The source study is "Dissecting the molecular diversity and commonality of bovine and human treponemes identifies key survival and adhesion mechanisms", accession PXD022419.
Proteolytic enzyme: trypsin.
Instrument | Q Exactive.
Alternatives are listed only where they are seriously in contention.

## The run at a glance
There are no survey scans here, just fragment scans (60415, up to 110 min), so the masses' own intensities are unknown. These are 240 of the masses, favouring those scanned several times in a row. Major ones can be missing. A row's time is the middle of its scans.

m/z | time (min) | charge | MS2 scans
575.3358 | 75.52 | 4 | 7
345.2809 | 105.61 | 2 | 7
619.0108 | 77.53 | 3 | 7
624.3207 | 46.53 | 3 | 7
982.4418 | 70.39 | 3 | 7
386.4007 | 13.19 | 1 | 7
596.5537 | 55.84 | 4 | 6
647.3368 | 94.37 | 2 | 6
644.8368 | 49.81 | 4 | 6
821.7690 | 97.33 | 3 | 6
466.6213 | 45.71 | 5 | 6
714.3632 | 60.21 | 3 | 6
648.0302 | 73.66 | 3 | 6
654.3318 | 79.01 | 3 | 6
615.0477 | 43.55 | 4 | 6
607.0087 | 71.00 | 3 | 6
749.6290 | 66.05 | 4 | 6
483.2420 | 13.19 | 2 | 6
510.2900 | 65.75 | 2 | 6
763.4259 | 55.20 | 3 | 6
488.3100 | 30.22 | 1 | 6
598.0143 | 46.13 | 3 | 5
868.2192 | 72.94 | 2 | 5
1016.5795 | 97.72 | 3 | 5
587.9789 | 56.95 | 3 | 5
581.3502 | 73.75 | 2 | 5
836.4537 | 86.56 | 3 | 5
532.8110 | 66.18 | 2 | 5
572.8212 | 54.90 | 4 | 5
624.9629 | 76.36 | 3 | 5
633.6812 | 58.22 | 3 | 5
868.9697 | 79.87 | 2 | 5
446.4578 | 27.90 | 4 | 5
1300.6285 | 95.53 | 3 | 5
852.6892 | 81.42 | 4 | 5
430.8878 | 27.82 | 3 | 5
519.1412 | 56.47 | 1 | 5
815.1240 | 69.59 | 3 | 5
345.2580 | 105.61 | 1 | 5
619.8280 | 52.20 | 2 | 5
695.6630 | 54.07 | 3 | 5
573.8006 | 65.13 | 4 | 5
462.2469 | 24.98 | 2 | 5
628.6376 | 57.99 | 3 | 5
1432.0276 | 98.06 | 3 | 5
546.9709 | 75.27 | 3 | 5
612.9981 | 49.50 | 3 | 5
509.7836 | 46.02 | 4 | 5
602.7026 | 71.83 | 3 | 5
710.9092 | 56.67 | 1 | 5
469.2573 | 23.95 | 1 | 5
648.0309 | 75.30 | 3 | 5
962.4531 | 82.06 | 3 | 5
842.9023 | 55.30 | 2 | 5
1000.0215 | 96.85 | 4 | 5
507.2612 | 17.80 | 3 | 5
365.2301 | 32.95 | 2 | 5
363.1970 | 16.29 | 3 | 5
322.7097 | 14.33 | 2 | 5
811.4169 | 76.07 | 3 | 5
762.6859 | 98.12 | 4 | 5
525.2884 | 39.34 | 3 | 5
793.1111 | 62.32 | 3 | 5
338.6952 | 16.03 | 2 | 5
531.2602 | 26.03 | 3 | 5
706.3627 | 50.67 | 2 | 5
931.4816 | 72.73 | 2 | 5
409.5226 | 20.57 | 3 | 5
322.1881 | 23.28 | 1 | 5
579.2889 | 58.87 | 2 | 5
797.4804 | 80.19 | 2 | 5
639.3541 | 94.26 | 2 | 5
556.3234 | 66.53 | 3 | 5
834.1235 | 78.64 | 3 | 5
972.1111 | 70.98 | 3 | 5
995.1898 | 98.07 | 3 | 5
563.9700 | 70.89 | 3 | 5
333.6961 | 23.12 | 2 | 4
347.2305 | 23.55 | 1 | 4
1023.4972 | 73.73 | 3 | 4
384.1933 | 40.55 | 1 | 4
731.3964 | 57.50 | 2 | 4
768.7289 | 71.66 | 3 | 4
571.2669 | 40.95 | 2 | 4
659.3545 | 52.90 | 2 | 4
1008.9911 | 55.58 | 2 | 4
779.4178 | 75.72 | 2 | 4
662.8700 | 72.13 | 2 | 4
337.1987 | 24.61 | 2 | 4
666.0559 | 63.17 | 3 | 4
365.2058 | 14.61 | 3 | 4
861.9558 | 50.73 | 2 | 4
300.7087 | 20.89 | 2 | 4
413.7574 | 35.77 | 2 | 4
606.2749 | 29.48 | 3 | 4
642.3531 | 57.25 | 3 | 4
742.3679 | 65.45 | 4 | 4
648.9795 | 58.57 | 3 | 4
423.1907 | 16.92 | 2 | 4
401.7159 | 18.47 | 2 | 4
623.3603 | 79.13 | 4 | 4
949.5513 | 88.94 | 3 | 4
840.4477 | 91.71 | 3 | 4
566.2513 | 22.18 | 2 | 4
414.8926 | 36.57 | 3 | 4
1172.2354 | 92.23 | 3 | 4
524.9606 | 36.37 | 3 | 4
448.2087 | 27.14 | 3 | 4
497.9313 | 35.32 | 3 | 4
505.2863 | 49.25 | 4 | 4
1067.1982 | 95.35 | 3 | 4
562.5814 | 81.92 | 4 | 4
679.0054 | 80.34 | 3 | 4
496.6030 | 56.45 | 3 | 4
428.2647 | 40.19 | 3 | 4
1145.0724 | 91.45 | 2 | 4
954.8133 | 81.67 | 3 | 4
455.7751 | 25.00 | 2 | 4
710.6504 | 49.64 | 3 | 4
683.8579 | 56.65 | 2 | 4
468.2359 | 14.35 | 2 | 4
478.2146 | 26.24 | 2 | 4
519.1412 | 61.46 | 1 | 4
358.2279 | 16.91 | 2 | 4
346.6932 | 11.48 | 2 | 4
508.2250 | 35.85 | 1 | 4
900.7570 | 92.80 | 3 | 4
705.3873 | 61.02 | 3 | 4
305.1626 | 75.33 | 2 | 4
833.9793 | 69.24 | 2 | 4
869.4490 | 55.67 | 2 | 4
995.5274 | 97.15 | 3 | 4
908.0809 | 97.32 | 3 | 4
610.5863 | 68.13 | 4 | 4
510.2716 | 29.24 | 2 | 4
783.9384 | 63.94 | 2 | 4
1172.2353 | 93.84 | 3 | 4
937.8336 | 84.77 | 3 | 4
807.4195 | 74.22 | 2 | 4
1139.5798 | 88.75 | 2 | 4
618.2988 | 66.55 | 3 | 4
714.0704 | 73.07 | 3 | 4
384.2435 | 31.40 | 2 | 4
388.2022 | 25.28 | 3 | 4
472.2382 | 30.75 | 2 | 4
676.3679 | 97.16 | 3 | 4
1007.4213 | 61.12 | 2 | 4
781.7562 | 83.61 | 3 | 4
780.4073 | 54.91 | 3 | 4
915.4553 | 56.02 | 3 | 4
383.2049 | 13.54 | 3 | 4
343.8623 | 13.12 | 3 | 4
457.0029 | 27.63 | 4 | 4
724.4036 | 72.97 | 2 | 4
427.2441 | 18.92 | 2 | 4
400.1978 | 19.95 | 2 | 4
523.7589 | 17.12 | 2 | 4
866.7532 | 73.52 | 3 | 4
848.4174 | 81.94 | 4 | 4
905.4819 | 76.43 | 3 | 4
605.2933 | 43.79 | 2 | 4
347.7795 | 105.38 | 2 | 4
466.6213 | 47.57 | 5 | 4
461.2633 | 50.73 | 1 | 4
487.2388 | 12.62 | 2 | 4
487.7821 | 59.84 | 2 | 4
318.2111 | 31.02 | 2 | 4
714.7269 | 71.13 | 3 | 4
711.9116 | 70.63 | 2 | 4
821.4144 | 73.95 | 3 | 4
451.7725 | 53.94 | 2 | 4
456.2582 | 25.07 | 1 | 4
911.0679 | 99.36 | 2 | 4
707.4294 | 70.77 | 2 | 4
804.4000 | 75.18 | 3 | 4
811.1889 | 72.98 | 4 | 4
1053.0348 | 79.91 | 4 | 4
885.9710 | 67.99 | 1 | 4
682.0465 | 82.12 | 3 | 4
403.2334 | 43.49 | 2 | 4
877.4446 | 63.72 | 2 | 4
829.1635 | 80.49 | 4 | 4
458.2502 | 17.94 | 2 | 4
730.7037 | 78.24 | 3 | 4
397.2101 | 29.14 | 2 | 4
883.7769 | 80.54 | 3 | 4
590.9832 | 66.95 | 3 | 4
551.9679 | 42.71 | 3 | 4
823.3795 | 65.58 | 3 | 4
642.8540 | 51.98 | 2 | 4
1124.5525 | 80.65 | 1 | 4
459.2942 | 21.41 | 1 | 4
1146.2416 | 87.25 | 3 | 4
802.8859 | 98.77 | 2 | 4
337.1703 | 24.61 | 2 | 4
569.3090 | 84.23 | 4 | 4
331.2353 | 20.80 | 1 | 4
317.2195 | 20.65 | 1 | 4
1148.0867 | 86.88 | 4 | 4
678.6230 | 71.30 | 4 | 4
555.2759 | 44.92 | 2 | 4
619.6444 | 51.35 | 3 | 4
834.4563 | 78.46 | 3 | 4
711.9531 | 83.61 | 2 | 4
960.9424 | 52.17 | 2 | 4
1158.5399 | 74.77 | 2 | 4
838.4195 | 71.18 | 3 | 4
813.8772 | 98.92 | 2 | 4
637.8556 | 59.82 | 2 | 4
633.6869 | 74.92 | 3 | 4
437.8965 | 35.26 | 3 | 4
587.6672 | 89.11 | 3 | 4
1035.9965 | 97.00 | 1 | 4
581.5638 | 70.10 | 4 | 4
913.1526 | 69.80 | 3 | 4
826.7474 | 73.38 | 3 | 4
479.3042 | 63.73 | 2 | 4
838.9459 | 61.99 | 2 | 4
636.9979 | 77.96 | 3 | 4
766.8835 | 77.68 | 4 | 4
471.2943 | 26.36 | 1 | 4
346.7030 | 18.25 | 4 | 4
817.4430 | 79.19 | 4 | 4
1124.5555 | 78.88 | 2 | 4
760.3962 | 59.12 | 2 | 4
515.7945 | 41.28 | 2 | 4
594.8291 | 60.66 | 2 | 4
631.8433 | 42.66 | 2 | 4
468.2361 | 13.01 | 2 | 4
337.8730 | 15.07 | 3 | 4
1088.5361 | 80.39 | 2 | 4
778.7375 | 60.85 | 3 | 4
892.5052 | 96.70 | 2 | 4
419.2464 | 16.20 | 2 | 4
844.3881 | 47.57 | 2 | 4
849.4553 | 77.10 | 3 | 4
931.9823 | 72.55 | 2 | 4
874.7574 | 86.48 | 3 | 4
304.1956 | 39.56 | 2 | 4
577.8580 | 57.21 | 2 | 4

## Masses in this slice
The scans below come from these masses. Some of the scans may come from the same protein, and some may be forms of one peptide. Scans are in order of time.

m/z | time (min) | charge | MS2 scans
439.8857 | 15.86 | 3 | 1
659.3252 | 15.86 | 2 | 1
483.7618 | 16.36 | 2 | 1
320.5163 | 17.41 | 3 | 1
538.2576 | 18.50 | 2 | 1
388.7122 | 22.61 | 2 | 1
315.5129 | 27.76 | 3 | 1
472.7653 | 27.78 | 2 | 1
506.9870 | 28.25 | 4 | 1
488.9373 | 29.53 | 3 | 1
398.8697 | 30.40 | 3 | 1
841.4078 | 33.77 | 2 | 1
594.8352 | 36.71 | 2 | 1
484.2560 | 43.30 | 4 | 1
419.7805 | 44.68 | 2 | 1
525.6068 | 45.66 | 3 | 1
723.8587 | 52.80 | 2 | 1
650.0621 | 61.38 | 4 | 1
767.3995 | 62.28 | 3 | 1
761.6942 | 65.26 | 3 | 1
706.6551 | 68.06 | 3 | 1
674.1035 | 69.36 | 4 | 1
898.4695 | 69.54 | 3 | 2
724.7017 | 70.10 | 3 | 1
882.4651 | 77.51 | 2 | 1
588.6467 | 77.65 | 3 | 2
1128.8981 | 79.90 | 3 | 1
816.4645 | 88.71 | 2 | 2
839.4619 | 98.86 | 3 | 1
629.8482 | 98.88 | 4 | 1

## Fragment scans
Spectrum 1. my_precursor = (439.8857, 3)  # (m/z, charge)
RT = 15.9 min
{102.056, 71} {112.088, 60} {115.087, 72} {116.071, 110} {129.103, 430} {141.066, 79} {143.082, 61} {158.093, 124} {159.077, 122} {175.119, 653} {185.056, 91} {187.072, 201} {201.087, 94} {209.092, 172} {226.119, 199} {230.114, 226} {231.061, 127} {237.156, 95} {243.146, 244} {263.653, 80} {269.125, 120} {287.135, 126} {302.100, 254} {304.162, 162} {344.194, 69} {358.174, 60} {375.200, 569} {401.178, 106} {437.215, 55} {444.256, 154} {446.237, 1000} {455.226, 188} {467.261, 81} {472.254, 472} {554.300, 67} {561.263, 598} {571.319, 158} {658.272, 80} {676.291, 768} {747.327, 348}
Top candidate: NKTQVADDAAER
Est. probability: 0.99
Ion assignments: 175.119 is y1, 304.162 is y2, 375.200 is y3, 446.237 is y4, 561.263 is y5, 676.291 is y6, 747.327 is y7, 243.146 is b2, 344.194 is b3, 472.254 is b4, 571.319 is b5, 158.093 is y1-NH3, 287.135 is y2-NH3, 358.174 is y3-NH3, 226.119 is b2-NH3, 455.226 is b4-NH3, 554.300 is b5-NH3, 444.256 is a4, 115.087 is AA-CO internal, 143.082 is AA internal, 159.077 is AD-CO internal, 187.072 is AD internal, 201.087 is AE internal, 230.114 is TQ internal, 231.061 is DD internal, 302.100 is ADD internal, 102.056 is immonium E, 112.088 is immonium R-NH3

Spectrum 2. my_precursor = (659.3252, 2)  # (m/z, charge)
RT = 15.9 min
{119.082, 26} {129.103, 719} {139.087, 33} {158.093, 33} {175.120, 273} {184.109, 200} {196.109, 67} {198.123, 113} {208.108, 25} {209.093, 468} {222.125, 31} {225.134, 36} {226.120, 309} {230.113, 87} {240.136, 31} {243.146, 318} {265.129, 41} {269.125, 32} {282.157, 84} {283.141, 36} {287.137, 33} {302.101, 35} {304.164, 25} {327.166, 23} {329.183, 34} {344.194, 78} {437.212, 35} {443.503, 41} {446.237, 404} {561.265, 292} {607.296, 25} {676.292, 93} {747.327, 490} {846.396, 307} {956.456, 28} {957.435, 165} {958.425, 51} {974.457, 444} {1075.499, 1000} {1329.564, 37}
The same neutral mass as scan 1, in a different charge state and at about the same time. The peaks in common include that scan's b2, b3, y1, y2, y4, y5, y6 and y7.
Top candidate: NKTQVADDAAER
Est. probability: 0.99
Ion assignments: 175.120 is y1, 304.164 is y2, 446.237 is y4, 561.265 is y5, 676.292 is y6, 747.327 is y7, 846.396 is y8, 974.457 is y9, 1075.499 is y10, 243.146 is b2, 344.194 is b3, 158.093 is y1-NH3, 287.137 is y2-NH3, 957.435 is y9-NH3, 225.134 is b2-H2O, 226.120 is b2-NH3, 327.166 is b3-NH3, 230.113 is TQ internal, 302.101 is ADD internal, 329.183 is TQV internal

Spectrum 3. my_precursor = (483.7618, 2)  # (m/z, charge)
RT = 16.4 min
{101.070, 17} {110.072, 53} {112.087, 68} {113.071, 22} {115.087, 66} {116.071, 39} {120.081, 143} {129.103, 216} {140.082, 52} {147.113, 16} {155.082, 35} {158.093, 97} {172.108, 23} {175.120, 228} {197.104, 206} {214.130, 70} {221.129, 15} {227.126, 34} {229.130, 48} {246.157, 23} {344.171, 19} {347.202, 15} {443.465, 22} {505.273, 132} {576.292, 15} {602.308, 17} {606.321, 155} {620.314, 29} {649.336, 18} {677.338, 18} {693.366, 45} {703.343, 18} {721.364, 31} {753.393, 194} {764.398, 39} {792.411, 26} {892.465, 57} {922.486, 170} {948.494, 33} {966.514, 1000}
Top candidate: GRFTGTTAR
Est. probability: 0.99
Ion assignments: 175.120 is y1, 246.157 is y2, 347.202 is y3, 505.273 is y5, 606.321 is y6, 753.393 is y7, 214.130 is b2, 620.314 is b6, 721.364 is b7, 792.411 is b8, 158.093 is y1-NH3, 229.130 is y2-NH3, 892.465 is y8-NH3, 197.104 is b2-NH3, 344.171 is b3-NH3, 602.308 is b6-H2O, 693.366 is a7, 966.514 is prec, 112.087 is immonium R-NH3, 120.081 is immonium F

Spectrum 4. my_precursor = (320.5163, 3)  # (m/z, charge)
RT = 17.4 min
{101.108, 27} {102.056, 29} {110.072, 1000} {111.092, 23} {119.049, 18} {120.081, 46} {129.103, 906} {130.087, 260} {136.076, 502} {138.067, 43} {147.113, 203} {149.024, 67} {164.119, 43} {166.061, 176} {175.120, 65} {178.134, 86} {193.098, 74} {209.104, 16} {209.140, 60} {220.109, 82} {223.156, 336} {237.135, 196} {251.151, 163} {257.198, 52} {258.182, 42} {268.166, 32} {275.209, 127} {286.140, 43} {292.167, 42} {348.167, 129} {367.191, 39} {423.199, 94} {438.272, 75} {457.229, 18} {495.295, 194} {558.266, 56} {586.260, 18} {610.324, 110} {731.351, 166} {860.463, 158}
Top candidate: VHIDGYKK
Est. probability: 0.99
Ion assignments: 147.113 is y1, 275.209 is y2, 438.272 is y3, 495.295 is y4, 610.324 is y5, 860.463 is y7, 237.135 is b2, 129.103 is y1-H2O, 130.087 is y1-NH3, 257.198 is y2-H2O, 258.182 is y2-NH3, 209.140 is a2, 223.156 is HI-CO internal, 251.151 is HI internal, 286.140 is IDG internal, 292.167 is YK internal, 423.199 is HIDG internal, 101.108 is immonium K, 110.072 is immonium H, 136.076 is immonium Y

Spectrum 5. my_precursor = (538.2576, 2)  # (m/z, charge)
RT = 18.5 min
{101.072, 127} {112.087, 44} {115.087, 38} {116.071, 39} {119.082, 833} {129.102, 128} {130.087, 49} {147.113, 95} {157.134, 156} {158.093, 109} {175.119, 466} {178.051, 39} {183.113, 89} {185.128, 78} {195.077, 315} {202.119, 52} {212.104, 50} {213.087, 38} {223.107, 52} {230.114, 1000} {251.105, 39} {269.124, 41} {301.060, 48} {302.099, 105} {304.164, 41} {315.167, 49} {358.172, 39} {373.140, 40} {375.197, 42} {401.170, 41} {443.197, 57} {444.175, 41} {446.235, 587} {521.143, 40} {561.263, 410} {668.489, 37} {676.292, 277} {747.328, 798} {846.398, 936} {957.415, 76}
Compared with scan 1, the neutral mass is about 242.13 Da lighter. Recurring here: scan 1's y1, y2, y3, y4, y5, y6 and y7. Shifted by that mass: that scan's b4 to 230.114 (b2 here).
Top candidate: TQVADDAAER
Est. probability: 0.99
Ion assignments: 175.119 is y1, 304.164 is y2, 375.197 is y3, 446.235 is y4, 561.263 is y5, 676.292 is y6, 747.328 is y7, 846.398 is y8, 230.114 is b2, 158.093 is y1-NH3, 358.172 is y3-NH3, 212.104 is b2-H2O, 213.087 is b2-NH3, 202.119 is a2, 302.099 is ADD internal, 401.170 is VADD internal, 101.072 is immonium Q, 112.087 is immonium R-NH3

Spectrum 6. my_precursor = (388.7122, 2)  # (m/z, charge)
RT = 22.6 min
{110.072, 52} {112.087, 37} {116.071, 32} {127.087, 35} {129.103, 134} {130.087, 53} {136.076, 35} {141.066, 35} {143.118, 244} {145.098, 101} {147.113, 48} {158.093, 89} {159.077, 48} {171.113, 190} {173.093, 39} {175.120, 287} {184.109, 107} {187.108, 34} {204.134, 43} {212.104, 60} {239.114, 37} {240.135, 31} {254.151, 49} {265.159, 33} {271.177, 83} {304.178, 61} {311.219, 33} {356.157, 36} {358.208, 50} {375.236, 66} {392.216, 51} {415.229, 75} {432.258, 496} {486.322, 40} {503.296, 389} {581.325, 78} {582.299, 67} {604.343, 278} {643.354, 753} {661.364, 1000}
Top candidate: GLDVTSGK
Est. probability: 0.90
Ion assignments: 147.113 is y1, 204.134 is y2, 392.216 is y4, 171.113 is b2, 129.103 is y1-H2O, 130.087 is y1-NH3, 187.108 is y2-NH3, 143.118 is a2
Probably co-isolated: IGTAGSLR (2+), giving 175.120 is y1, 375.236 is y3, 432.258 is y4, 503.296 is y5, 604.343 is y6, 661.364 is y7

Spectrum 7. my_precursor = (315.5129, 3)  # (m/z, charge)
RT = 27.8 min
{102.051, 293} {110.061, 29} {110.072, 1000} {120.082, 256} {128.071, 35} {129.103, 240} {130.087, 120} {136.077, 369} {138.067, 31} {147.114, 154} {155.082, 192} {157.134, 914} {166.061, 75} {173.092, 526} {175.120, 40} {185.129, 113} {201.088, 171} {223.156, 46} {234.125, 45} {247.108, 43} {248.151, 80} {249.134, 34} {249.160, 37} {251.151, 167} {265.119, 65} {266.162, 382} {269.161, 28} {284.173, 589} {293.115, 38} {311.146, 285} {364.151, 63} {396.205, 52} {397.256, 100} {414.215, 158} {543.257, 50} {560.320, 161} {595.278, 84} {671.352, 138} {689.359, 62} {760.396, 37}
Top candidate: AIAEYIHK
Est. probability: 0.99
Ion assignments: 147.114 is y1, 284.173 is y2, 397.256 is y3, 560.320 is y4, 689.359 is y5, 760.396 is y6, 185.129 is b2, 129.103 is y1-H2O, 130.087 is y1-NH3, 266.162 is y2-H2O, 671.352 is y5-H2O, 157.134 is a2, 173.092 is AE-CO internal, 201.088 is AE internal, 223.156 is IH-CO internal, 251.151 is IH internal, 265.119 is EY-CO internal, 293.115 is EY internal, 364.151 is AEY internal, 414.215 is YIH internal, 543.257 is EYIH internal, 110.072 is immonium H, 136.077 is immonium Y

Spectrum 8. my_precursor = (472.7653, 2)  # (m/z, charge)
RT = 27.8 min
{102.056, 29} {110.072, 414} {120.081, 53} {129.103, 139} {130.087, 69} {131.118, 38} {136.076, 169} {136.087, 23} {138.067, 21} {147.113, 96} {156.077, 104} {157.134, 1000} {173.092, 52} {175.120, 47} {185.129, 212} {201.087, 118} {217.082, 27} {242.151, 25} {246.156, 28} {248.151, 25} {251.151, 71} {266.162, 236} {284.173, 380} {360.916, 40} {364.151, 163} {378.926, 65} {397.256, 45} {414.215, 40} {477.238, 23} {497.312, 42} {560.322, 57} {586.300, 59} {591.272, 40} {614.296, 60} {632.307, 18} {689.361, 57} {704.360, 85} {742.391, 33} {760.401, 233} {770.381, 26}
Same neutral mass as scan 7, at another charge and at about the same time. Shared peaks include scan 7's b2, y1, y2, y3, y4, y5 and y6.
Top candidate: AIAEYIHK
Est. probability: 0.99
Ion assignments: 147.113 is y1, 284.173 is y2, 397.256 is y3, 560.322 is y4, 689.361 is y5, 760.401 is y6, 185.129 is b2, 129.103 is y1-H2O, 130.087 is y1-NH3, 266.162 is y2-H2O, 742.391 is y6-H2O, 157.134 is a2, 173.092 is AE-CO internal, 201.087 is AE internal, 251.151 is IH internal, 364.151 is AEY internal, 414.215 is YIH internal, 477.238 is IAEY internal, 102.056 is immonium E, 110.072 is immonium H, 136.076 is immonium Y

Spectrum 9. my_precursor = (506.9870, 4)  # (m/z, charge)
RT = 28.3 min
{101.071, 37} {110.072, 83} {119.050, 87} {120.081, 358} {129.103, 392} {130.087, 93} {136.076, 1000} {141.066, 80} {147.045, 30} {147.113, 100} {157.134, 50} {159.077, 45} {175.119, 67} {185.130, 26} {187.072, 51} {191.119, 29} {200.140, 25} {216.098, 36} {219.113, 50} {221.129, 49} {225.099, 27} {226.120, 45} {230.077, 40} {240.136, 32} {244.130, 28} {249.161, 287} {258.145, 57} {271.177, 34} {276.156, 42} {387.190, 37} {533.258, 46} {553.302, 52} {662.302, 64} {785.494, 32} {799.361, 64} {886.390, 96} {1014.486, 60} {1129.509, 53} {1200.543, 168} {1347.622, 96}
Top candidate: YLADNTFADKSHEEQEK
Est. probability: 0.99
Ion assignments: 147.113 is y1, 276.156 is y2, 533.258 is y4, 662.302 is y5, 799.361 is y6, 886.390 is y7, 1014.486 is y8, 1129.509 is y9, 1200.543 is y10, 1347.622 is y11, 129.103 is y1-H2O, 130.087 is y1-NH3, 258.145 is y2-H2O, 387.190 is y3-NH3, 249.161 is a2, 157.134 is LA-CO internal, 159.077 is AD-CO internal, 185.130 is LA internal, 187.072 is AD internal, 191.119 is FA-CO internal, 216.098 is NT internal, 219.113 is FA internal, 225.099 is SH internal, 230.077 is DN internal, 244.130 is DK internal, 101.071 is immonium Q, 110.072 is immonium H, 120.081 is immonium F, 136.076 is immonium Y

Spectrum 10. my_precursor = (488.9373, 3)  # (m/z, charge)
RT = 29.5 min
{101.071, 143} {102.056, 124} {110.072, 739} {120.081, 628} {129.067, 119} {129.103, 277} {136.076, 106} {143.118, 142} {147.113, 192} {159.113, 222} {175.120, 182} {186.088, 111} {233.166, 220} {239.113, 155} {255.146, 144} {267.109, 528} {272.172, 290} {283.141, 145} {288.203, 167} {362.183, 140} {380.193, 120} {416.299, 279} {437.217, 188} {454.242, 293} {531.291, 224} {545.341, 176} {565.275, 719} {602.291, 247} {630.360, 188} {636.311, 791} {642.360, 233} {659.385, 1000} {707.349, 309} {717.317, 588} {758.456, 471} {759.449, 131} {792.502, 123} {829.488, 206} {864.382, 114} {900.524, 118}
Top candidate: HEIGQAAVNELRK
Est. probability: 0.99
Ion assignments: 147.113 is y1, 416.299 is y3, 545.341 is y4, 659.385 is y5, 758.456 is y6, 829.488 is y7, 900.524 is y8, 267.109 is b2, 380.193 is b3, 437.217 is b4, 565.275 is b5, 283.141 is b5^2, 636.311 is b6, 707.349 is b7, 129.103 is y1-H2O, 642.360 is y5-NH3, 362.183 is b3-H2O, 239.113 is a2, 186.088 is GQ internal, 101.071 is immonium Q, 102.056 is immonium E, 110.072 is immonium H

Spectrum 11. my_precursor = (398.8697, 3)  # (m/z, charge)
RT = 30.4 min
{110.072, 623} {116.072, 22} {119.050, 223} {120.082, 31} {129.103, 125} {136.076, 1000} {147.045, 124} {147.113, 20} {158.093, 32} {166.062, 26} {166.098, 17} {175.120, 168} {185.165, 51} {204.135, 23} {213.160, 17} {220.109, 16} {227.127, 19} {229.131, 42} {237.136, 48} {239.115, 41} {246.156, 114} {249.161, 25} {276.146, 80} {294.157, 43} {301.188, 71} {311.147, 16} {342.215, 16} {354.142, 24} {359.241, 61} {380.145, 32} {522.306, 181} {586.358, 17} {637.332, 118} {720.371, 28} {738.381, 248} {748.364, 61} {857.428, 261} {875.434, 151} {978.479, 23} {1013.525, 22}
Top candidate: YGVHTDYIAR
Est. probability: 0.99
Ion assignments: 175.120 is y1, 246.156 is y2, 359.241 is y3, 522.306 is y4, 637.332 is y5, 738.381 is y6, 875.434 is y7, 158.093 is y1-NH3, 229.131 is y2-NH3, 342.215 is y3-NH3, 720.371 is y6-H2O, 857.428 is y7-H2O, 1013.525 is y9-H2O, 220.109 is b4-H2O^2, 237.136 is VH internal, 239.115 is HT internal, 294.157 is GVH internal, 354.142 is HTD internal, 380.145 is TDY internal, 110.072 is immonium H, 136.076 is immonium Y

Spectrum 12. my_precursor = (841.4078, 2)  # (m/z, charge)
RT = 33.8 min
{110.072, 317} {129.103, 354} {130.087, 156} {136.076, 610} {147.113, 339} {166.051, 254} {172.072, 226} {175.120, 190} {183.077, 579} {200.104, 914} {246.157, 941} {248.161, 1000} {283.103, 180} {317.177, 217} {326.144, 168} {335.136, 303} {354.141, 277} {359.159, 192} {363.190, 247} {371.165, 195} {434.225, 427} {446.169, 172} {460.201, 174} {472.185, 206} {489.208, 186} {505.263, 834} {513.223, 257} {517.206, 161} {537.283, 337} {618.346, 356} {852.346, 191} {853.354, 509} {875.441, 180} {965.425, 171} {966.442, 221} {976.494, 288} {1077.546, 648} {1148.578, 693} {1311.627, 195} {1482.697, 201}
Top candidate: AQGNYATTEQIAADTK
Est. probability: 0.99
Ion assignments: 147.113 is y1, 248.161 is y2, 363.190 is y3, 434.225 is y4, 505.263 is y5, 618.346 is y6, 875.441 is y8, 976.494 is y9, 1077.546 is y10, 1148.578 is y11, 1311.627 is y12, 1482.697 is y14, 200.104 is b2, 371.165 is b4, 129.103 is y1-H2O, 130.087 is y1-NH3, 183.077 is b2-NH3, 354.141 is b4-NH3, 517.206 is b5-NH3, 172.072 is GN internal, 335.136 is GNY internal, 359.159 is TEQ internal, 460.201 is TTEQ internal, 136.076 is immonium Y

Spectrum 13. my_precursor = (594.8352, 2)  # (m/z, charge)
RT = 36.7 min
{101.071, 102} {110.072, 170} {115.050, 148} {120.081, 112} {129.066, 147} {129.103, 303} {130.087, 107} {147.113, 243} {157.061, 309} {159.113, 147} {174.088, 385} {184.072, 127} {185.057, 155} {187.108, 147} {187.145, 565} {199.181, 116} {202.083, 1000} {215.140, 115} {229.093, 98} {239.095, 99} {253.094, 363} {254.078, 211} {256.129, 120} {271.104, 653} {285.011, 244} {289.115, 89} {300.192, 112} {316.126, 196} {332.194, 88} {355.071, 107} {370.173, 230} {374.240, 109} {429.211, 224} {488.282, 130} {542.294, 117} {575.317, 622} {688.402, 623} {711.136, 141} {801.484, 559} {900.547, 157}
Top candidate: NSSVLISNNLK
Est. probability: 0.99
Ion assignments: 147.113 is y1, 374.240 is y3, 488.282 is y4, 575.317 is y5, 688.402 is y6, 801.484 is y7, 900.547 is y8, 202.083 is b2, 289.115 is b3, 129.103 is y1-H2O, 130.087 is y1-NH3, 184.072 is b2-H2O, 185.057 is b2-NH3, 271.104 is b3-H2O, 370.173 is b4-H2O, 174.088 is a2, 159.113 is SV-CO internal, 187.108 is SV internal, 229.093 is NN internal, 300.192 is SVL internal, 316.126 is SNN internal, 429.211 is ISNN internal

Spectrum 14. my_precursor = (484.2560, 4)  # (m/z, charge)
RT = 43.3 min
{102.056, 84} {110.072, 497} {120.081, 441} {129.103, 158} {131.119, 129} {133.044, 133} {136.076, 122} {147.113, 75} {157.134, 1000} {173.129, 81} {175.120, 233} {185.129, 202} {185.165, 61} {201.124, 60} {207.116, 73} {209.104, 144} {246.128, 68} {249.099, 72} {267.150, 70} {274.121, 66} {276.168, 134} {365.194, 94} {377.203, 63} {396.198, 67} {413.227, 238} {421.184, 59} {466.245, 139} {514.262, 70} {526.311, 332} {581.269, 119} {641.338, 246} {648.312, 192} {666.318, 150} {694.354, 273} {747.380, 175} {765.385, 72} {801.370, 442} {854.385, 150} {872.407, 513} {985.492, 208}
Top candidate: AIVQHAETVIAC[Carbamidomethyl]DIHTR
Est. probability: 0.99
Ion assignments: 175.120 is y1, 276.168 is y2, 413.227 is y3, 207.116 is y3^2, 526.311 is y4, 641.338 is y5, 801.370 is y6, 872.407 is y7, 985.492 is y8, 185.129 is b2, 396.198 is y3-NH3, 157.134 is a2, 173.129 is TV-CO internal, 201.124 is TV internal, 209.104 is HA internal, 365.194 is VQH internal, 102.056 is immonium E, 110.072 is immonium H, 133.044 is immonium C(cam)

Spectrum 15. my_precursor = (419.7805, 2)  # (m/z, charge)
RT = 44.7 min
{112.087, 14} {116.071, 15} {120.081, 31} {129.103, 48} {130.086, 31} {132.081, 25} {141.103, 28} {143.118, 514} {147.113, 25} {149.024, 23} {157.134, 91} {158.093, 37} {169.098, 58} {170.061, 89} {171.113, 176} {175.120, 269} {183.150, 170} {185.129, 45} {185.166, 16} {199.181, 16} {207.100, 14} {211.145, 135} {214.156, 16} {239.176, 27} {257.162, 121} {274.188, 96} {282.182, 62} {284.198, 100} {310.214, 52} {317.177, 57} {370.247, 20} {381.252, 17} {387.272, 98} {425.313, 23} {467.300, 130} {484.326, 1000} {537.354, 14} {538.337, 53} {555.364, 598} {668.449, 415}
Top candidate: GLIAPIVR
Est. probability: 0.99
Ion assignments: 175.120 is y1, 274.188 is y2, 387.272 is y3, 484.326 is y4, 555.364 is y5, 668.449 is y6, 171.113 is b2, 284.198 is b3, 158.093 is y1-NH3, 257.162 is y2-NH3, 370.247 is y3-NH3, 467.300 is y4-NH3, 538.337 is y5-NH3, 143.118 is a2, 141.103 is AP-CO internal, 157.134 is IA-CO internal, 169.098 is AP internal, 183.150 is PI-CO internal, 185.129 is IA internal, 211.145 is PI internal, 282.182 is IAP internal, 310.214 is PIV internal, 381.252 is APIV internal, 112.087 is immonium R-NH3

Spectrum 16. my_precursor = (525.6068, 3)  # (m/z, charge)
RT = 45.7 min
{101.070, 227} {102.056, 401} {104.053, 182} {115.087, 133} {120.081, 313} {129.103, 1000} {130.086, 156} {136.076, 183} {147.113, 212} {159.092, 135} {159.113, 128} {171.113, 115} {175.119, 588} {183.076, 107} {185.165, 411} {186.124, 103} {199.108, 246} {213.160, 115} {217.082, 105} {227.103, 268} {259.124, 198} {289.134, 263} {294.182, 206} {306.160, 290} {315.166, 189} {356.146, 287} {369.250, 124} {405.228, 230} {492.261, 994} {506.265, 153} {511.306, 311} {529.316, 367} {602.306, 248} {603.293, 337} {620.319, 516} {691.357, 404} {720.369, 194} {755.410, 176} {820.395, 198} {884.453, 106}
Top candidate: KLWTPEEAQSVMR
Est. probability: 0.99
Ion assignments: 175.119 is y1, 306.160 is y2, 405.228 is y3, 492.261 is y4, 620.319 is y5, 691.357 is y6, 820.395 is y7, 529.316 is b4, 755.410 is b6, 884.453 is b7, 289.134 is y2-NH3, 602.306 is y5-H2O, 603.293 is y5-NH3, 511.306 is b4-H2O, 171.113 is TP-CO internal, 199.108 is TP internal, 227.103 is PE internal, 315.166 is QSV internal, 356.146 is PEE internal, 101.070 is immonium Q, 102.056 is immonium E, 104.053 is immonium M, 159.092 is immonium W

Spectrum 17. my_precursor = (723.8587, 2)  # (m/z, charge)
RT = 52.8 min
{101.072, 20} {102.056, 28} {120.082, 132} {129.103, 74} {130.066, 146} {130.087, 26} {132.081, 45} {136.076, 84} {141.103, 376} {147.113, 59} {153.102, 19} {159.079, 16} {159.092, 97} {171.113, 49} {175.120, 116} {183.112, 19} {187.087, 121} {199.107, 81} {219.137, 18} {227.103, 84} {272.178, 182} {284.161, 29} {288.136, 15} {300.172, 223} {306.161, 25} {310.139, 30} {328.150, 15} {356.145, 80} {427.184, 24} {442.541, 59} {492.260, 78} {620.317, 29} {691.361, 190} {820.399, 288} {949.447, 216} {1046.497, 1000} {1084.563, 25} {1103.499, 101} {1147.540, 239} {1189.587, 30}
Compared with scan 16, this peptide measures about 128.10 Da lighter. Recurring here: scan 16's y1, y2, y4, y5, y6 and y7.
Top candidate: LWTPEEAQSVMR
Est. probability: 0.99
Ion assignments: 175.120 is y1, 306.161 is y2, 492.260 is y4, 620.317 is y5, 691.361 is y6, 820.399 is y7, 949.447 is y8, 1046.497 is y9, 1147.540 is y10, 300.172 is b2, 272.178 is a2, 171.113 is TP-CO internal, 199.107 is TP internal, 227.103 is PE internal, 288.136 is WT internal, 310.139 is TPE-H2O internal, 328.150 is TPE internal, 356.145 is PEE internal, 427.184 is PEEA internal, 101.072 is immonium Q, 102.056 is immonium E, 159.092 is immonium W

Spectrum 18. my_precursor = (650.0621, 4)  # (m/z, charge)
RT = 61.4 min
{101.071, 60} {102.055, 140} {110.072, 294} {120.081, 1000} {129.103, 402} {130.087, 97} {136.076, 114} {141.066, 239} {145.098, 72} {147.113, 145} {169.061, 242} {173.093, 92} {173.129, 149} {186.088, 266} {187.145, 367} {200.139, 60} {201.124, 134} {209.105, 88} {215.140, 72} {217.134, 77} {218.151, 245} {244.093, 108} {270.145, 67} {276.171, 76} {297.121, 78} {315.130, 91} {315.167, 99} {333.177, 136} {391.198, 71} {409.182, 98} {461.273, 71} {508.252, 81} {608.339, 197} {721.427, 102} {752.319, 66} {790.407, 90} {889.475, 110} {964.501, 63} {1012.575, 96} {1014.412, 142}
Top candidate: ANSSIAEAHVEDFDFNEIFKDAK
Est. probability: 0.90
Ion assignments: 147.113 is y1, 218.151 is y2, 333.177 is y3, 461.273 is y4, 608.339 is y5, 721.427 is y6, 186.088 is b2, 129.103 is y1-H2O, 130.087 is y1-NH3, 200.139 is y2-H2O, 201.124 is y2-NH3, 315.167 is y3-H2O, 169.061 is b2-NH3, 209.105 is AH internal, 244.093 is NE internal, 276.171 is FK internal, 391.198 is FKD internal, 409.182 is AEAH internal, 102.055 is immonium E, 110.072 is immonium H, 120.081 is immonium F

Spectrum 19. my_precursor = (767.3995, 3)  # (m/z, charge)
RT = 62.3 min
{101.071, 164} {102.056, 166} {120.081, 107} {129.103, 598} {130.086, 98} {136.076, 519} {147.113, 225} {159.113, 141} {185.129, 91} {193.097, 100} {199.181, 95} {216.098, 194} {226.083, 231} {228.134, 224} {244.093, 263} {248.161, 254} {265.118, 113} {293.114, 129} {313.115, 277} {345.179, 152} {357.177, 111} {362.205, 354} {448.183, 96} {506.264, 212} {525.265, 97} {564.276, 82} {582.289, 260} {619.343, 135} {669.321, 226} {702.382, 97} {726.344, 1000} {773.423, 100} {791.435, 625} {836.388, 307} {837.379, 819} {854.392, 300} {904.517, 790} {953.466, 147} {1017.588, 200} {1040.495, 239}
Top candidate: KVYDLTALLNESVQGSGYNTK
Est. probability: 0.99
Ion assignments: 147.113 is y1, 248.161 is y2, 362.205 is y3, 525.265 is y4, 582.289 is y5, 669.321 is y6, 726.344 is y7, 854.392 is y8, 953.466 is y9, 1040.495 is y10, 506.264 is b4, 619.343 is b5, 791.435 is b7, 904.517 is b8, 1017.588 is b9, 129.103 is y1-H2O, 130.086 is y1-NH3, 345.179 is y3-NH3, 564.276 is y5-H2O, 836.388 is y8-H2O, 837.379 is y8-NH3, 702.382 is b6-H2O, 773.423 is b7-H2O, 185.129 is AL internal, 216.098 is NT internal, 226.083 is NE-H2O internal, 228.134 is LN internal, 244.093 is NE internal, 357.177 is LNE internal, 101.071 is immonium Q, 102.056 is immonium E, 136.076 is immonium Y

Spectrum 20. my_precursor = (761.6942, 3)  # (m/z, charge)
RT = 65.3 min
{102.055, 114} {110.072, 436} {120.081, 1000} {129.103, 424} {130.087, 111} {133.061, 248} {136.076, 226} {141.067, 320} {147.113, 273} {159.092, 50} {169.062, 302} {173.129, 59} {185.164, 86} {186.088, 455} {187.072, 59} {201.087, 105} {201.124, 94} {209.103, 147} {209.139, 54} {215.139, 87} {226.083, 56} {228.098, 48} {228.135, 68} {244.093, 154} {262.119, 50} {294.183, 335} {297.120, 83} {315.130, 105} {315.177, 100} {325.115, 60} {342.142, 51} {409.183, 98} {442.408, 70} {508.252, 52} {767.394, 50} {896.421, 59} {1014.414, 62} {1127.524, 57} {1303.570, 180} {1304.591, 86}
Against scan 18, this peptide measures about 314.16 Da lighter. The peaks in common include that scan's b2 and y1. Moved by the same mass: that scan's y5 to 294.183 (y2 here).
Top candidate: ANSSIAEAHVEDFDFNEIFK
Est. probability: 0.60
Runners-up: something unlisted (prob. 0.40)
Ion assignments: 147.113 is y1, 294.183 is y2, 1303.570 is y10, 186.088 is b2, 129.103 is y1-H2O, 130.087 is y1-NH3, 169.062 is b2-NH3, 342.142 is b4-H2O, 173.129 is SI-CO internal, 201.087 is AE internal, 201.124 is SI internal, 209.103 is AH internal, 226.083 is NE-H2O internal, 244.093 is NE internal, 262.119 is FN internal, 409.183 is AEAH internal, 102.055 is immonium E, 110.072 is immonium H, 120.081 is immonium F

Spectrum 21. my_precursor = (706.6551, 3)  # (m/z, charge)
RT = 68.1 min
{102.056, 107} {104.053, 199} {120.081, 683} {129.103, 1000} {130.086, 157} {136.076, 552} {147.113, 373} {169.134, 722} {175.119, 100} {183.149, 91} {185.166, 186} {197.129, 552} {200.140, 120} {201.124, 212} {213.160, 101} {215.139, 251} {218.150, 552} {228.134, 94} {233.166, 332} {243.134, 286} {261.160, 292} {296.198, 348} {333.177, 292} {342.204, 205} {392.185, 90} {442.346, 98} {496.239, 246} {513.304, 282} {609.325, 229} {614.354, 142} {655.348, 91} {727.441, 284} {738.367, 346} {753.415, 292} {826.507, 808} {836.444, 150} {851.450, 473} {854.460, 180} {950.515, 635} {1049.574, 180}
Top candidate: no reliable match
Part of the spectrum fits: ISIKGDLVPLKADEVTPVVIEIYDAK (4+), giving 147.113 is y1, 201.124 is b2, 218.150 is y2, 333.177 is y3, 496.239 is y4, 609.325 is y5, 614.354 is b6, 738.367 is y6, 826.507 is b8, 851.450 is y7, 950.515 is y8

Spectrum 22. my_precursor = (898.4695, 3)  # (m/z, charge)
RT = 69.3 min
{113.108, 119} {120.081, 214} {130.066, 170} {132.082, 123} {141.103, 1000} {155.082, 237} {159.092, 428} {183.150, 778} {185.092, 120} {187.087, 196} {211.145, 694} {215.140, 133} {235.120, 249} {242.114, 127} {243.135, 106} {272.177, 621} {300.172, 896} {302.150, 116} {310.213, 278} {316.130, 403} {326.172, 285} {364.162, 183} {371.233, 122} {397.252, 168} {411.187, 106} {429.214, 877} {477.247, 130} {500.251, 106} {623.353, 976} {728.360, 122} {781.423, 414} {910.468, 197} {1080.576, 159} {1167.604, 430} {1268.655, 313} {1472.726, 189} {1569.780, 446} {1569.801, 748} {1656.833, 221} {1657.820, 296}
Top candidate: IWELADPIVSPGFTSGLEGTPHELK
Est. probability: 0.99
Ion assignments: 623.353 is y5, 781.423 is y7, 910.468 is y8, 1080.576 is y10, 1167.604 is y11, 1268.655 is y12, 1569.801 is y15, 1656.833 is y16, 300.172 is b2, 429.214 is b3, 728.360 is b6, 371.233 is y3-H2O, 272.177 is a2, 155.082 is PG internal, 183.150 is PI-CO internal, 185.092 is SP internal, 211.145 is PI internal, 215.140 is EL-CO internal, 235.120 is PH internal, 242.114 is SPG internal, 243.135 is EL internal, 302.150 is PGF internal, 310.213 is PIV internal, 316.130 is WE internal, 326.172 is DPI internal, 364.162 is PHE internal, 477.247 is PHEL internal, 500.251 is WELA internal, 120.081 is immonium F, 159.092 is immonium W

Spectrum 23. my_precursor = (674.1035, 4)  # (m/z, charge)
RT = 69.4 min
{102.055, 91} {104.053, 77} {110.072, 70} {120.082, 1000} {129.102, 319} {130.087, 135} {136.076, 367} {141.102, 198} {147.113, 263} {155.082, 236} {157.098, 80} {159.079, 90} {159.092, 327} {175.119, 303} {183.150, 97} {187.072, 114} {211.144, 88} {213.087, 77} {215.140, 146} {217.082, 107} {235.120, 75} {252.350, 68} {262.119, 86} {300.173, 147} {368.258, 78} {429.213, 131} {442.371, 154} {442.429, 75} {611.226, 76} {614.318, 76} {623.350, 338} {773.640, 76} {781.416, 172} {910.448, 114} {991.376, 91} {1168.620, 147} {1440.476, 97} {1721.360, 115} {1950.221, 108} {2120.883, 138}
The same neutral mass as scan 22, in a different charge state and at about the same time. Shared peaks include scan 22's b2, b3, y5, y7 and y8.
Top candidate: IWELADPIVSPGFTSGLEGTPHELK
Est. probability: 0.90
Ion assignments: 147.113 is y1, 623.350 is y5, 781.416 is y7, 910.448 is y8, 300.173 is b2, 429.213 is b3, 129.102 is y1-H2O, 130.087 is y1-NH3, 155.082 is PG internal, 183.150 is PI-CO internal, 187.072 is AD internal, 211.144 is PI internal, 213.087 is DP internal, 235.120 is PH internal, 102.055 is immonium E, 110.072 is immonium H, 120.082 is immonium F, 159.092 is immonium W

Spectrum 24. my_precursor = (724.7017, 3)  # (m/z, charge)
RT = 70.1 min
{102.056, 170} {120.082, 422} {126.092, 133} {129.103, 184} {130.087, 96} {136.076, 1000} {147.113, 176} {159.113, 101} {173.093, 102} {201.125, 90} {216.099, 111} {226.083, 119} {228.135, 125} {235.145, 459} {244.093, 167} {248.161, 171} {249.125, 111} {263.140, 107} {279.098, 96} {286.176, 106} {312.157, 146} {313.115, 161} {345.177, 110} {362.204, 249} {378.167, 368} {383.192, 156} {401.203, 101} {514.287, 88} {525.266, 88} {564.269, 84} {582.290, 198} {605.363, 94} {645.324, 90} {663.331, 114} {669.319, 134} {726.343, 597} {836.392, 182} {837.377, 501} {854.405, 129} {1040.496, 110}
Against scan 19, the neutral mass is about 128.09 Da lighter. The peaks in common include scan 19's y2, y3, y4, y5, y6, y7, y8 and y10. Moved by the same mass: scan 19's b4 to 378.167 (b3 here), b7 to 663.331 (b6 here).
Top candidate: VYDLTALLNESVQGSGYNTK
Est. probability: 0.99
Ion assignments: 147.113 is y1, 248.161 is y2, 362.204 is y3, 525.266 is y4, 582.290 is y5, 669.319 is y6, 726.343 is y7, 854.405 is y8, 1040.496 is y10, 263.140 is b2, 378.167 is b3, 663.331 is b6, 129.103 is y1-H2O, 130.087 is y1-NH3, 345.177 is y3-NH3, 173.093 is y3-NH3^2, 836.392 is y8-H2O, 837.377 is y8-NH3, 645.324 is b6-H2O, 235.145 is a2, 216.099 is NT internal, 226.083 is NE-H2O internal, 228.135 is LN internal, 244.093 is NE internal, 279.098 is YD internal, 286.176 is LTA internal, 401.203 is DLTA internal, 102.056 is immonium E, 136.076 is immonium Y

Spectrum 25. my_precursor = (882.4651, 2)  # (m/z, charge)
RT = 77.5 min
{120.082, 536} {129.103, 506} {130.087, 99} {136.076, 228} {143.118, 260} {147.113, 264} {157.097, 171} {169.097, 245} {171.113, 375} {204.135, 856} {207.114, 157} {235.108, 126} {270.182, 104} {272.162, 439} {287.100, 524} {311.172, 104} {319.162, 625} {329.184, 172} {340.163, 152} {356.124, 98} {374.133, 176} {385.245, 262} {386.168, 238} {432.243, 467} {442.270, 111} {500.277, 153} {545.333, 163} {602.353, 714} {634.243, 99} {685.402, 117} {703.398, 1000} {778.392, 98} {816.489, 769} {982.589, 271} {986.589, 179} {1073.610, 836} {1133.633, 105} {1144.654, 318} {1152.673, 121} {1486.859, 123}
Top candidate: VGGGDSFASGIITGLLDGK
Est. probability: 0.99
Ion assignments: 147.113 is y1, 204.135 is y2, 319.162 is y3, 432.243 is y4, 545.333 is y5, 602.353 is y6, 703.398 is y7, 816.489 is y8, 986.589 is y10, 1073.610 is y11, 1144.654 is y12, 157.097 is b2, 386.168 is b5, 130.087 is y1-NH3, 129.103 is a2, 143.118 is GI-CO internal, 171.113 is GI internal, 207.114 is SF-CO internal, 235.108 is SF internal, 272.162 is ITG internal, 287.100 is GGGD internal, 329.184 is ASGI internal, 385.245 is GIIT internal, 120.082 is immonium F

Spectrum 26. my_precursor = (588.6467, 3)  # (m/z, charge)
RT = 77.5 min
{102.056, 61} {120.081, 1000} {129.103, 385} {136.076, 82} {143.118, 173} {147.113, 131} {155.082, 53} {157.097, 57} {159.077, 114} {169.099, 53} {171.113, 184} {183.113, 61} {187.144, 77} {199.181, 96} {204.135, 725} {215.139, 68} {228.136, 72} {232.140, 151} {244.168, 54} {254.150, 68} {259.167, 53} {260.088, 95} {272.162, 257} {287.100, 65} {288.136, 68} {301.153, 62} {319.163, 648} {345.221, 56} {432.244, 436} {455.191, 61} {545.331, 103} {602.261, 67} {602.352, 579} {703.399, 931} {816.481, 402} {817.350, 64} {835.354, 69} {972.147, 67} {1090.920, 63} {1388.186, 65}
The same neutral mass as scan 25, in a different charge state and at about the same time. Shared peaks include that scan's y1, y2, y3, y4, y5, y6, y7 and y8.
Top candidate: VGGGDSFASGIITGLLDGK
Est. probability: 0.99
Ion assignments: 147.113 is y1, 204.135 is y2, 319.163 is y3, 432.244 is y4, 545.331 is y5, 602.352 is y6, 703.399 is y7, 816.481 is y8, 157.097 is b2, 835.354 is b10, 301.153 is y3-H2O, 455.191 is b6-H2O, 602.261 is b7-H2O, 817.350 is b10-H2O, 129.103 is a2, 143.118 is GI-CO internal, 159.077 is AS internal, 171.113 is GI internal, 187.144 is IT-CO internal, 215.139 is IT internal, 254.150 is ITG-H2O internal, 260.088 is GDS internal, 272.162 is ITG internal, 287.100 is GGGD internal, 120.081 is immonium F

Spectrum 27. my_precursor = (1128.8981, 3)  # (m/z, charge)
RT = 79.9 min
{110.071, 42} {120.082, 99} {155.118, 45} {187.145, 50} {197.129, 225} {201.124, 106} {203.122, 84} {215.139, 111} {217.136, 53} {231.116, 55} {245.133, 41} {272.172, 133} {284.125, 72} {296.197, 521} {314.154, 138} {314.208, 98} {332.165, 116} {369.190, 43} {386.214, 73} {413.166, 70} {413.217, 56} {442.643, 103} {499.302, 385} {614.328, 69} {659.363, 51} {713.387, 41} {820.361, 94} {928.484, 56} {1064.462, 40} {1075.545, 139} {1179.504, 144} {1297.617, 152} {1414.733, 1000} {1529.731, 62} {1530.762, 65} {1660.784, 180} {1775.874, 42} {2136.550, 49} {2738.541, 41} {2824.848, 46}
Top candidate: LTVMLSFPADEVGNHLMDPEIFNTVDINPR
Est. probability: 0.90
Ion assignments: 272.172 is y2, 386.214 is y3, 499.302 is y4, 614.328 is y5, 713.387 is y6, 928.484 is y8, 1414.733 is y12, 1529.731 is y13, 1660.784 is y14, 215.139 is b2, 314.208 is b3, 1075.545 is b10, 369.190 is y3-NH3, 197.129 is b2-H2O, 296.197 is b3-H2O, 187.145 is a2, 201.124 is TV internal, 203.122 is VM-CO internal, 217.136 is ML-CO internal, 231.116 is VM internal, 245.133 is ML internal, 284.125 is PAD internal, 314.154 is TVM-H2O internal, 332.165 is TVM internal, 413.166 is PADE internal, 110.071 is immonium H, 120.082 is immonium F

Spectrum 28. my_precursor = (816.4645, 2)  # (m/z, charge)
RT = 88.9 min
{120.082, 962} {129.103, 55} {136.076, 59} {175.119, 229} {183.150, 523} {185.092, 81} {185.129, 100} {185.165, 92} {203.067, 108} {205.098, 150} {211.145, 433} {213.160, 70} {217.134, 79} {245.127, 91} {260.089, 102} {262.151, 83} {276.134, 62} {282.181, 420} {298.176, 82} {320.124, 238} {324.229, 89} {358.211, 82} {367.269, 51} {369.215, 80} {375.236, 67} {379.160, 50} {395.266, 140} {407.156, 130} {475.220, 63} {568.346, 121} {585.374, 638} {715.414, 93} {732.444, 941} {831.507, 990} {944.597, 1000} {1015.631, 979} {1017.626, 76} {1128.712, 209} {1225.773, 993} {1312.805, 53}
Top candidate: FGDSPLALVFPILSR
Est. probability: 0.99
Ion assignments: 175.119 is y1, 262.151 is y2, 375.236 is y3, 585.374 is y5, 732.444 is y6, 831.507 is y7, 944.597 is y8, 1015.631 is y9, 1128.712 is y10, 1225.773 is y11, 1312.805 is y12, 205.098 is b2, 320.124 is b3, 407.156 is b4, 245.127 is y2-NH3, 358.211 is y3-NH3, 568.346 is y5-NH3, 715.414 is y6-NH3, 379.160 is a4, 183.150 is PL-CO internal, 185.092 is SP internal, 185.129 is LA internal, 185.165 is LV-CO internal, 203.067 is DS internal, 211.145 is PL internal, 213.160 is LV internal, 260.089 is GDS internal, 282.181 is PLA internal, 298.176 is SPL internal, 324.229 is PIL internal, 369.215 is SPLA internal, 395.266 is PLAL internal, 120.082 is immonium F

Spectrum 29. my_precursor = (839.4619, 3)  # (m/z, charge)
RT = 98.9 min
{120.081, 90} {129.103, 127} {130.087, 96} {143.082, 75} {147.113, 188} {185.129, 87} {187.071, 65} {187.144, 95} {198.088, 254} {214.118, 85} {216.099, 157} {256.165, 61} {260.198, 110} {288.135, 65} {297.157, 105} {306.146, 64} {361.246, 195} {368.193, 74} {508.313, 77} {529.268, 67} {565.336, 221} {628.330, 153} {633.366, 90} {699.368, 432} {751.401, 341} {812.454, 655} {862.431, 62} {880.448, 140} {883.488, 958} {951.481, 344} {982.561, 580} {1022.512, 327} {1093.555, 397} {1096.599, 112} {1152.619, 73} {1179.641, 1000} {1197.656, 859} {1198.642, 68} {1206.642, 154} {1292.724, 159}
Top candidate: KGDDIVAIAVNTLLAAAEGEGFTIK
Est. probability: 0.99
Ion assignments: 147.113 is y1, 260.198 is y2, 361.246 is y3, 508.313 is y4, 565.336 is y5, 751.401 is y7, 880.448 is y8, 951.481 is y9, 1022.512 is y10, 1093.555 is y11, 1206.642 is y12, 529.268 is b5, 628.330 is b6, 699.368 is b7, 812.454 is b8, 883.488 is b9, 982.561 is b10, 1096.599 is b11, 1197.656 is b12, 129.103 is y1-H2O, 130.087 is y1-NH3, 862.431 is y8-H2O, 1179.641 is b12-H2O, 1292.724 is b13-H2O, 143.082 is AA internal, 185.129 is AI internal, 187.071 is EG internal, 198.088 is NT-H2O internal, 214.118 is VN internal, 216.099 is NT internal, 256.165 is AIA internal, 288.135 is GFT-H2O internal, 306.146 is GFT internal, 120.081 is immonium F

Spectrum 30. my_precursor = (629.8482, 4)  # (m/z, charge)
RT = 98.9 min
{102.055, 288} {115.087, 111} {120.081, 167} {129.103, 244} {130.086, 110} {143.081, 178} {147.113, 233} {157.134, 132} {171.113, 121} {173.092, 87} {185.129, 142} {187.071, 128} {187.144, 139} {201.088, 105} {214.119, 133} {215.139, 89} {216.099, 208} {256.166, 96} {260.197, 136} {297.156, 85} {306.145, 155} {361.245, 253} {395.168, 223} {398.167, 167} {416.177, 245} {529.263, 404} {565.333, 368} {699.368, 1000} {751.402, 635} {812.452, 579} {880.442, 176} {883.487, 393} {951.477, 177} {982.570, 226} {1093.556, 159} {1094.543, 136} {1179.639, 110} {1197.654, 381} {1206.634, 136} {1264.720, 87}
The same neutral mass as scan 29, at another charge and at about the same time. Recurring here: that scan's y2, y3, y5, y7, y8, y9, y11 and y12.
Top candidate: KGDDIVAIAVNTLLAAAEGEGFTIK
Est. probability: 0.99
Ion assignments: 147.113 is y1, 260.197 is y2, 361.245 is y3, 565.333 is y5, 751.402 is y7, 880.442 is y8, 951.477 is y9, 1093.556 is y11, 1206.634 is y12, 416.177 is b4, 529.263 is b5, 699.368 is b7, 812.452 is b8, 883.487 is b9, 982.570 is b10, 1197.654 is b12, 129.103 is y1-H2O, 130.086 is y1-NH3, 398.167 is b4-H2O, 1179.639 is b12-H2O, 115.087 is AA-CO internal, 143.081 is AA internal, 157.134 is AI-CO internal, 171.113 is VA internal, 173.092 is AE-CO internal, 185.129 is AI internal, 187.071 is EG internal, 187.144 is TL-CO internal, 201.088 is AE internal, 214.119 is VN internal, 215.139 is TL internal, 216.099 is NT internal, 256.166 is AIA internal, 306.145 is GFT internal, 102.055 is immonium E, 120.081 is immonium F

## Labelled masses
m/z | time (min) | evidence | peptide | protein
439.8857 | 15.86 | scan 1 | NKTQVADDAAER | F420-0--gamma-glutamyl ligase (A0A0B7GWU1)
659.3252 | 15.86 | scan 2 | NKTQVADDAAER | F420-0--gamma-glutamyl ligase (A0A0B7GWU1)
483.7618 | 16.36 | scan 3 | GRFTGTTAR | F420-0--gamma-glutamyl ligase (A0A0B7GWU1)
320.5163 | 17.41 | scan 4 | VHIDGYKK | Kinase, PfkB family (A0A0B7GU92)
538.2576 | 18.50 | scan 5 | TQVADDAAER | F420-0--gamma-glutamyl ligase (A0A0B7GWU1)
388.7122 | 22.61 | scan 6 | GLDVTSGK | Kinase, PfkB family (A0A0B7GU92)
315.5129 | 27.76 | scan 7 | AIAEYIHK | F420-0--gamma-glutamyl ligase (A0A0B7GWU1)
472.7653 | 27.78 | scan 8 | AIAEYIHK | F420-0--gamma-glutamyl ligase (A0A0B7GWU1)
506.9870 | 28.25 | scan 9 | YLADNTFADKSHEEQEK | F420-0--gamma-glutamyl ligase (A0A0B7GWU1)
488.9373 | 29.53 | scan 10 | HEIGQAAVNELRK | Kinase, PfkB family (A0A0B7GU92)
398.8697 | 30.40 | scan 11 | YGVHTDYIAR | Kinase, PfkB family (A0A0B7GU92)
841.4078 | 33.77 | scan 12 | AQGNYATTEQIAADTK | F420-0--gamma-glutamyl ligase (A0A0B7GWU1)
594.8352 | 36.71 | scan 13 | NSSVLISNNLK | F420-0--gamma-glutamyl ligase (A0A0B7GWU1)
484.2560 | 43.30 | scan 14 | AIVQHAETVIAC[Carbamidomethyl]DIHTR | F420-0--gamma-glutamyl ligase (A0A0B7GWU1)
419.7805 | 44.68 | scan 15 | GLIAPIVR | F420-0--gamma-glutamyl ligase (A0A0B7GWU1)
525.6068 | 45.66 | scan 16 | KLWTPEEAQSVMR | Kinase, PfkB family (A0A0B7GU92)
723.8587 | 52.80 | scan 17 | LWTPEEAQSVMR | Kinase, PfkB family (A0A0B7GU92)
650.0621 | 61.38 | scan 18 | ANSSIAEAHVEDFDFNEIFKDAK | Kinase, PfkB family (A0A0B7GU92)
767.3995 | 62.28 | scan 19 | KVYDLTALLNESVQGSGYNTK | F420-0--gamma-glutamyl ligase (A0A0B7GWU1)
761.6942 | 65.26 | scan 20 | ANSSIAEAHVEDFDFNEIFK (uncertain) | Kinase, PfkB family (A0A0B7GU92), if the peptide is right
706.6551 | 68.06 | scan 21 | unknown | -
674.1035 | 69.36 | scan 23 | IWELADPIVSPGFTSGLEGTPHELK | F420-0--gamma-glutamyl ligase (A0A0B7GWU1)
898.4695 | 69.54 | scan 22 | IWELADPIVSPGFTSGLEGTPHELK | F420-0--gamma-glutamyl ligase (A0A0B7GWU1)
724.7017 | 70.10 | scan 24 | VYDLTALLNESVQGSGYNTK | F420-0--gamma-glutamyl ligase (A0A0B7GWU1)
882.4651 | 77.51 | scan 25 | VGGGDSFASGIITGLLDGK | Kinase, PfkB family (A0A0B7GU92)
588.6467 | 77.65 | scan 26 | VGGGDSFASGIITGLLDGK | Kinase, PfkB family (A0A0B7GU92)
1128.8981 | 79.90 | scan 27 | LTVMLSFPADEVGNHLMDPEIFNTVDINPR | F420-0--gamma-glutamyl ligase (A0A0B7GWU1)
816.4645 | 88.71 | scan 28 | FGDSPLALVFPILSR | F420-0--gamma-glutamyl ligase (A0A0B7GWU1)
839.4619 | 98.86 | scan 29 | KGDDIVAIAVNTLLAAAEGEGFTIK | F420-0--gamma-glutamyl ligase (A0A0B7GWU1)
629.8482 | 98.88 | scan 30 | KGDDIVAIAVNTLLAAAEGEGFTIK | F420-0--gamma-glutamyl ligase (A0A0B7GWU1)

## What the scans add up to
- Scans 1, 2, 3, 5, 7, 8, 9, 12, 13, 14, 15, 19, 22, 23, 24, 27, 28, 29 and 30: 15 peptides of F420-0--gamma-glutamyl ligase (FUT82_04200, A0A0B7GWU1, Treponema phagedenis). These scans cover residues 2-43, 58-73, 76-90, 107-136, 175-202, 216-236, 293-317 and 320-356 of its 397 residues.
- Scans 4, 6, 10, 11, 16, 17, 18, 25 and 26: 8 peptides of Kinase, PfkB family (FUT82_03075, A0A0B7GU92, Treponema phagedenis). These scans cover residues 60-82, 108-130, 172-184, 210-225 and 278-296 of its 341 residues. Scan 20 may belong here too.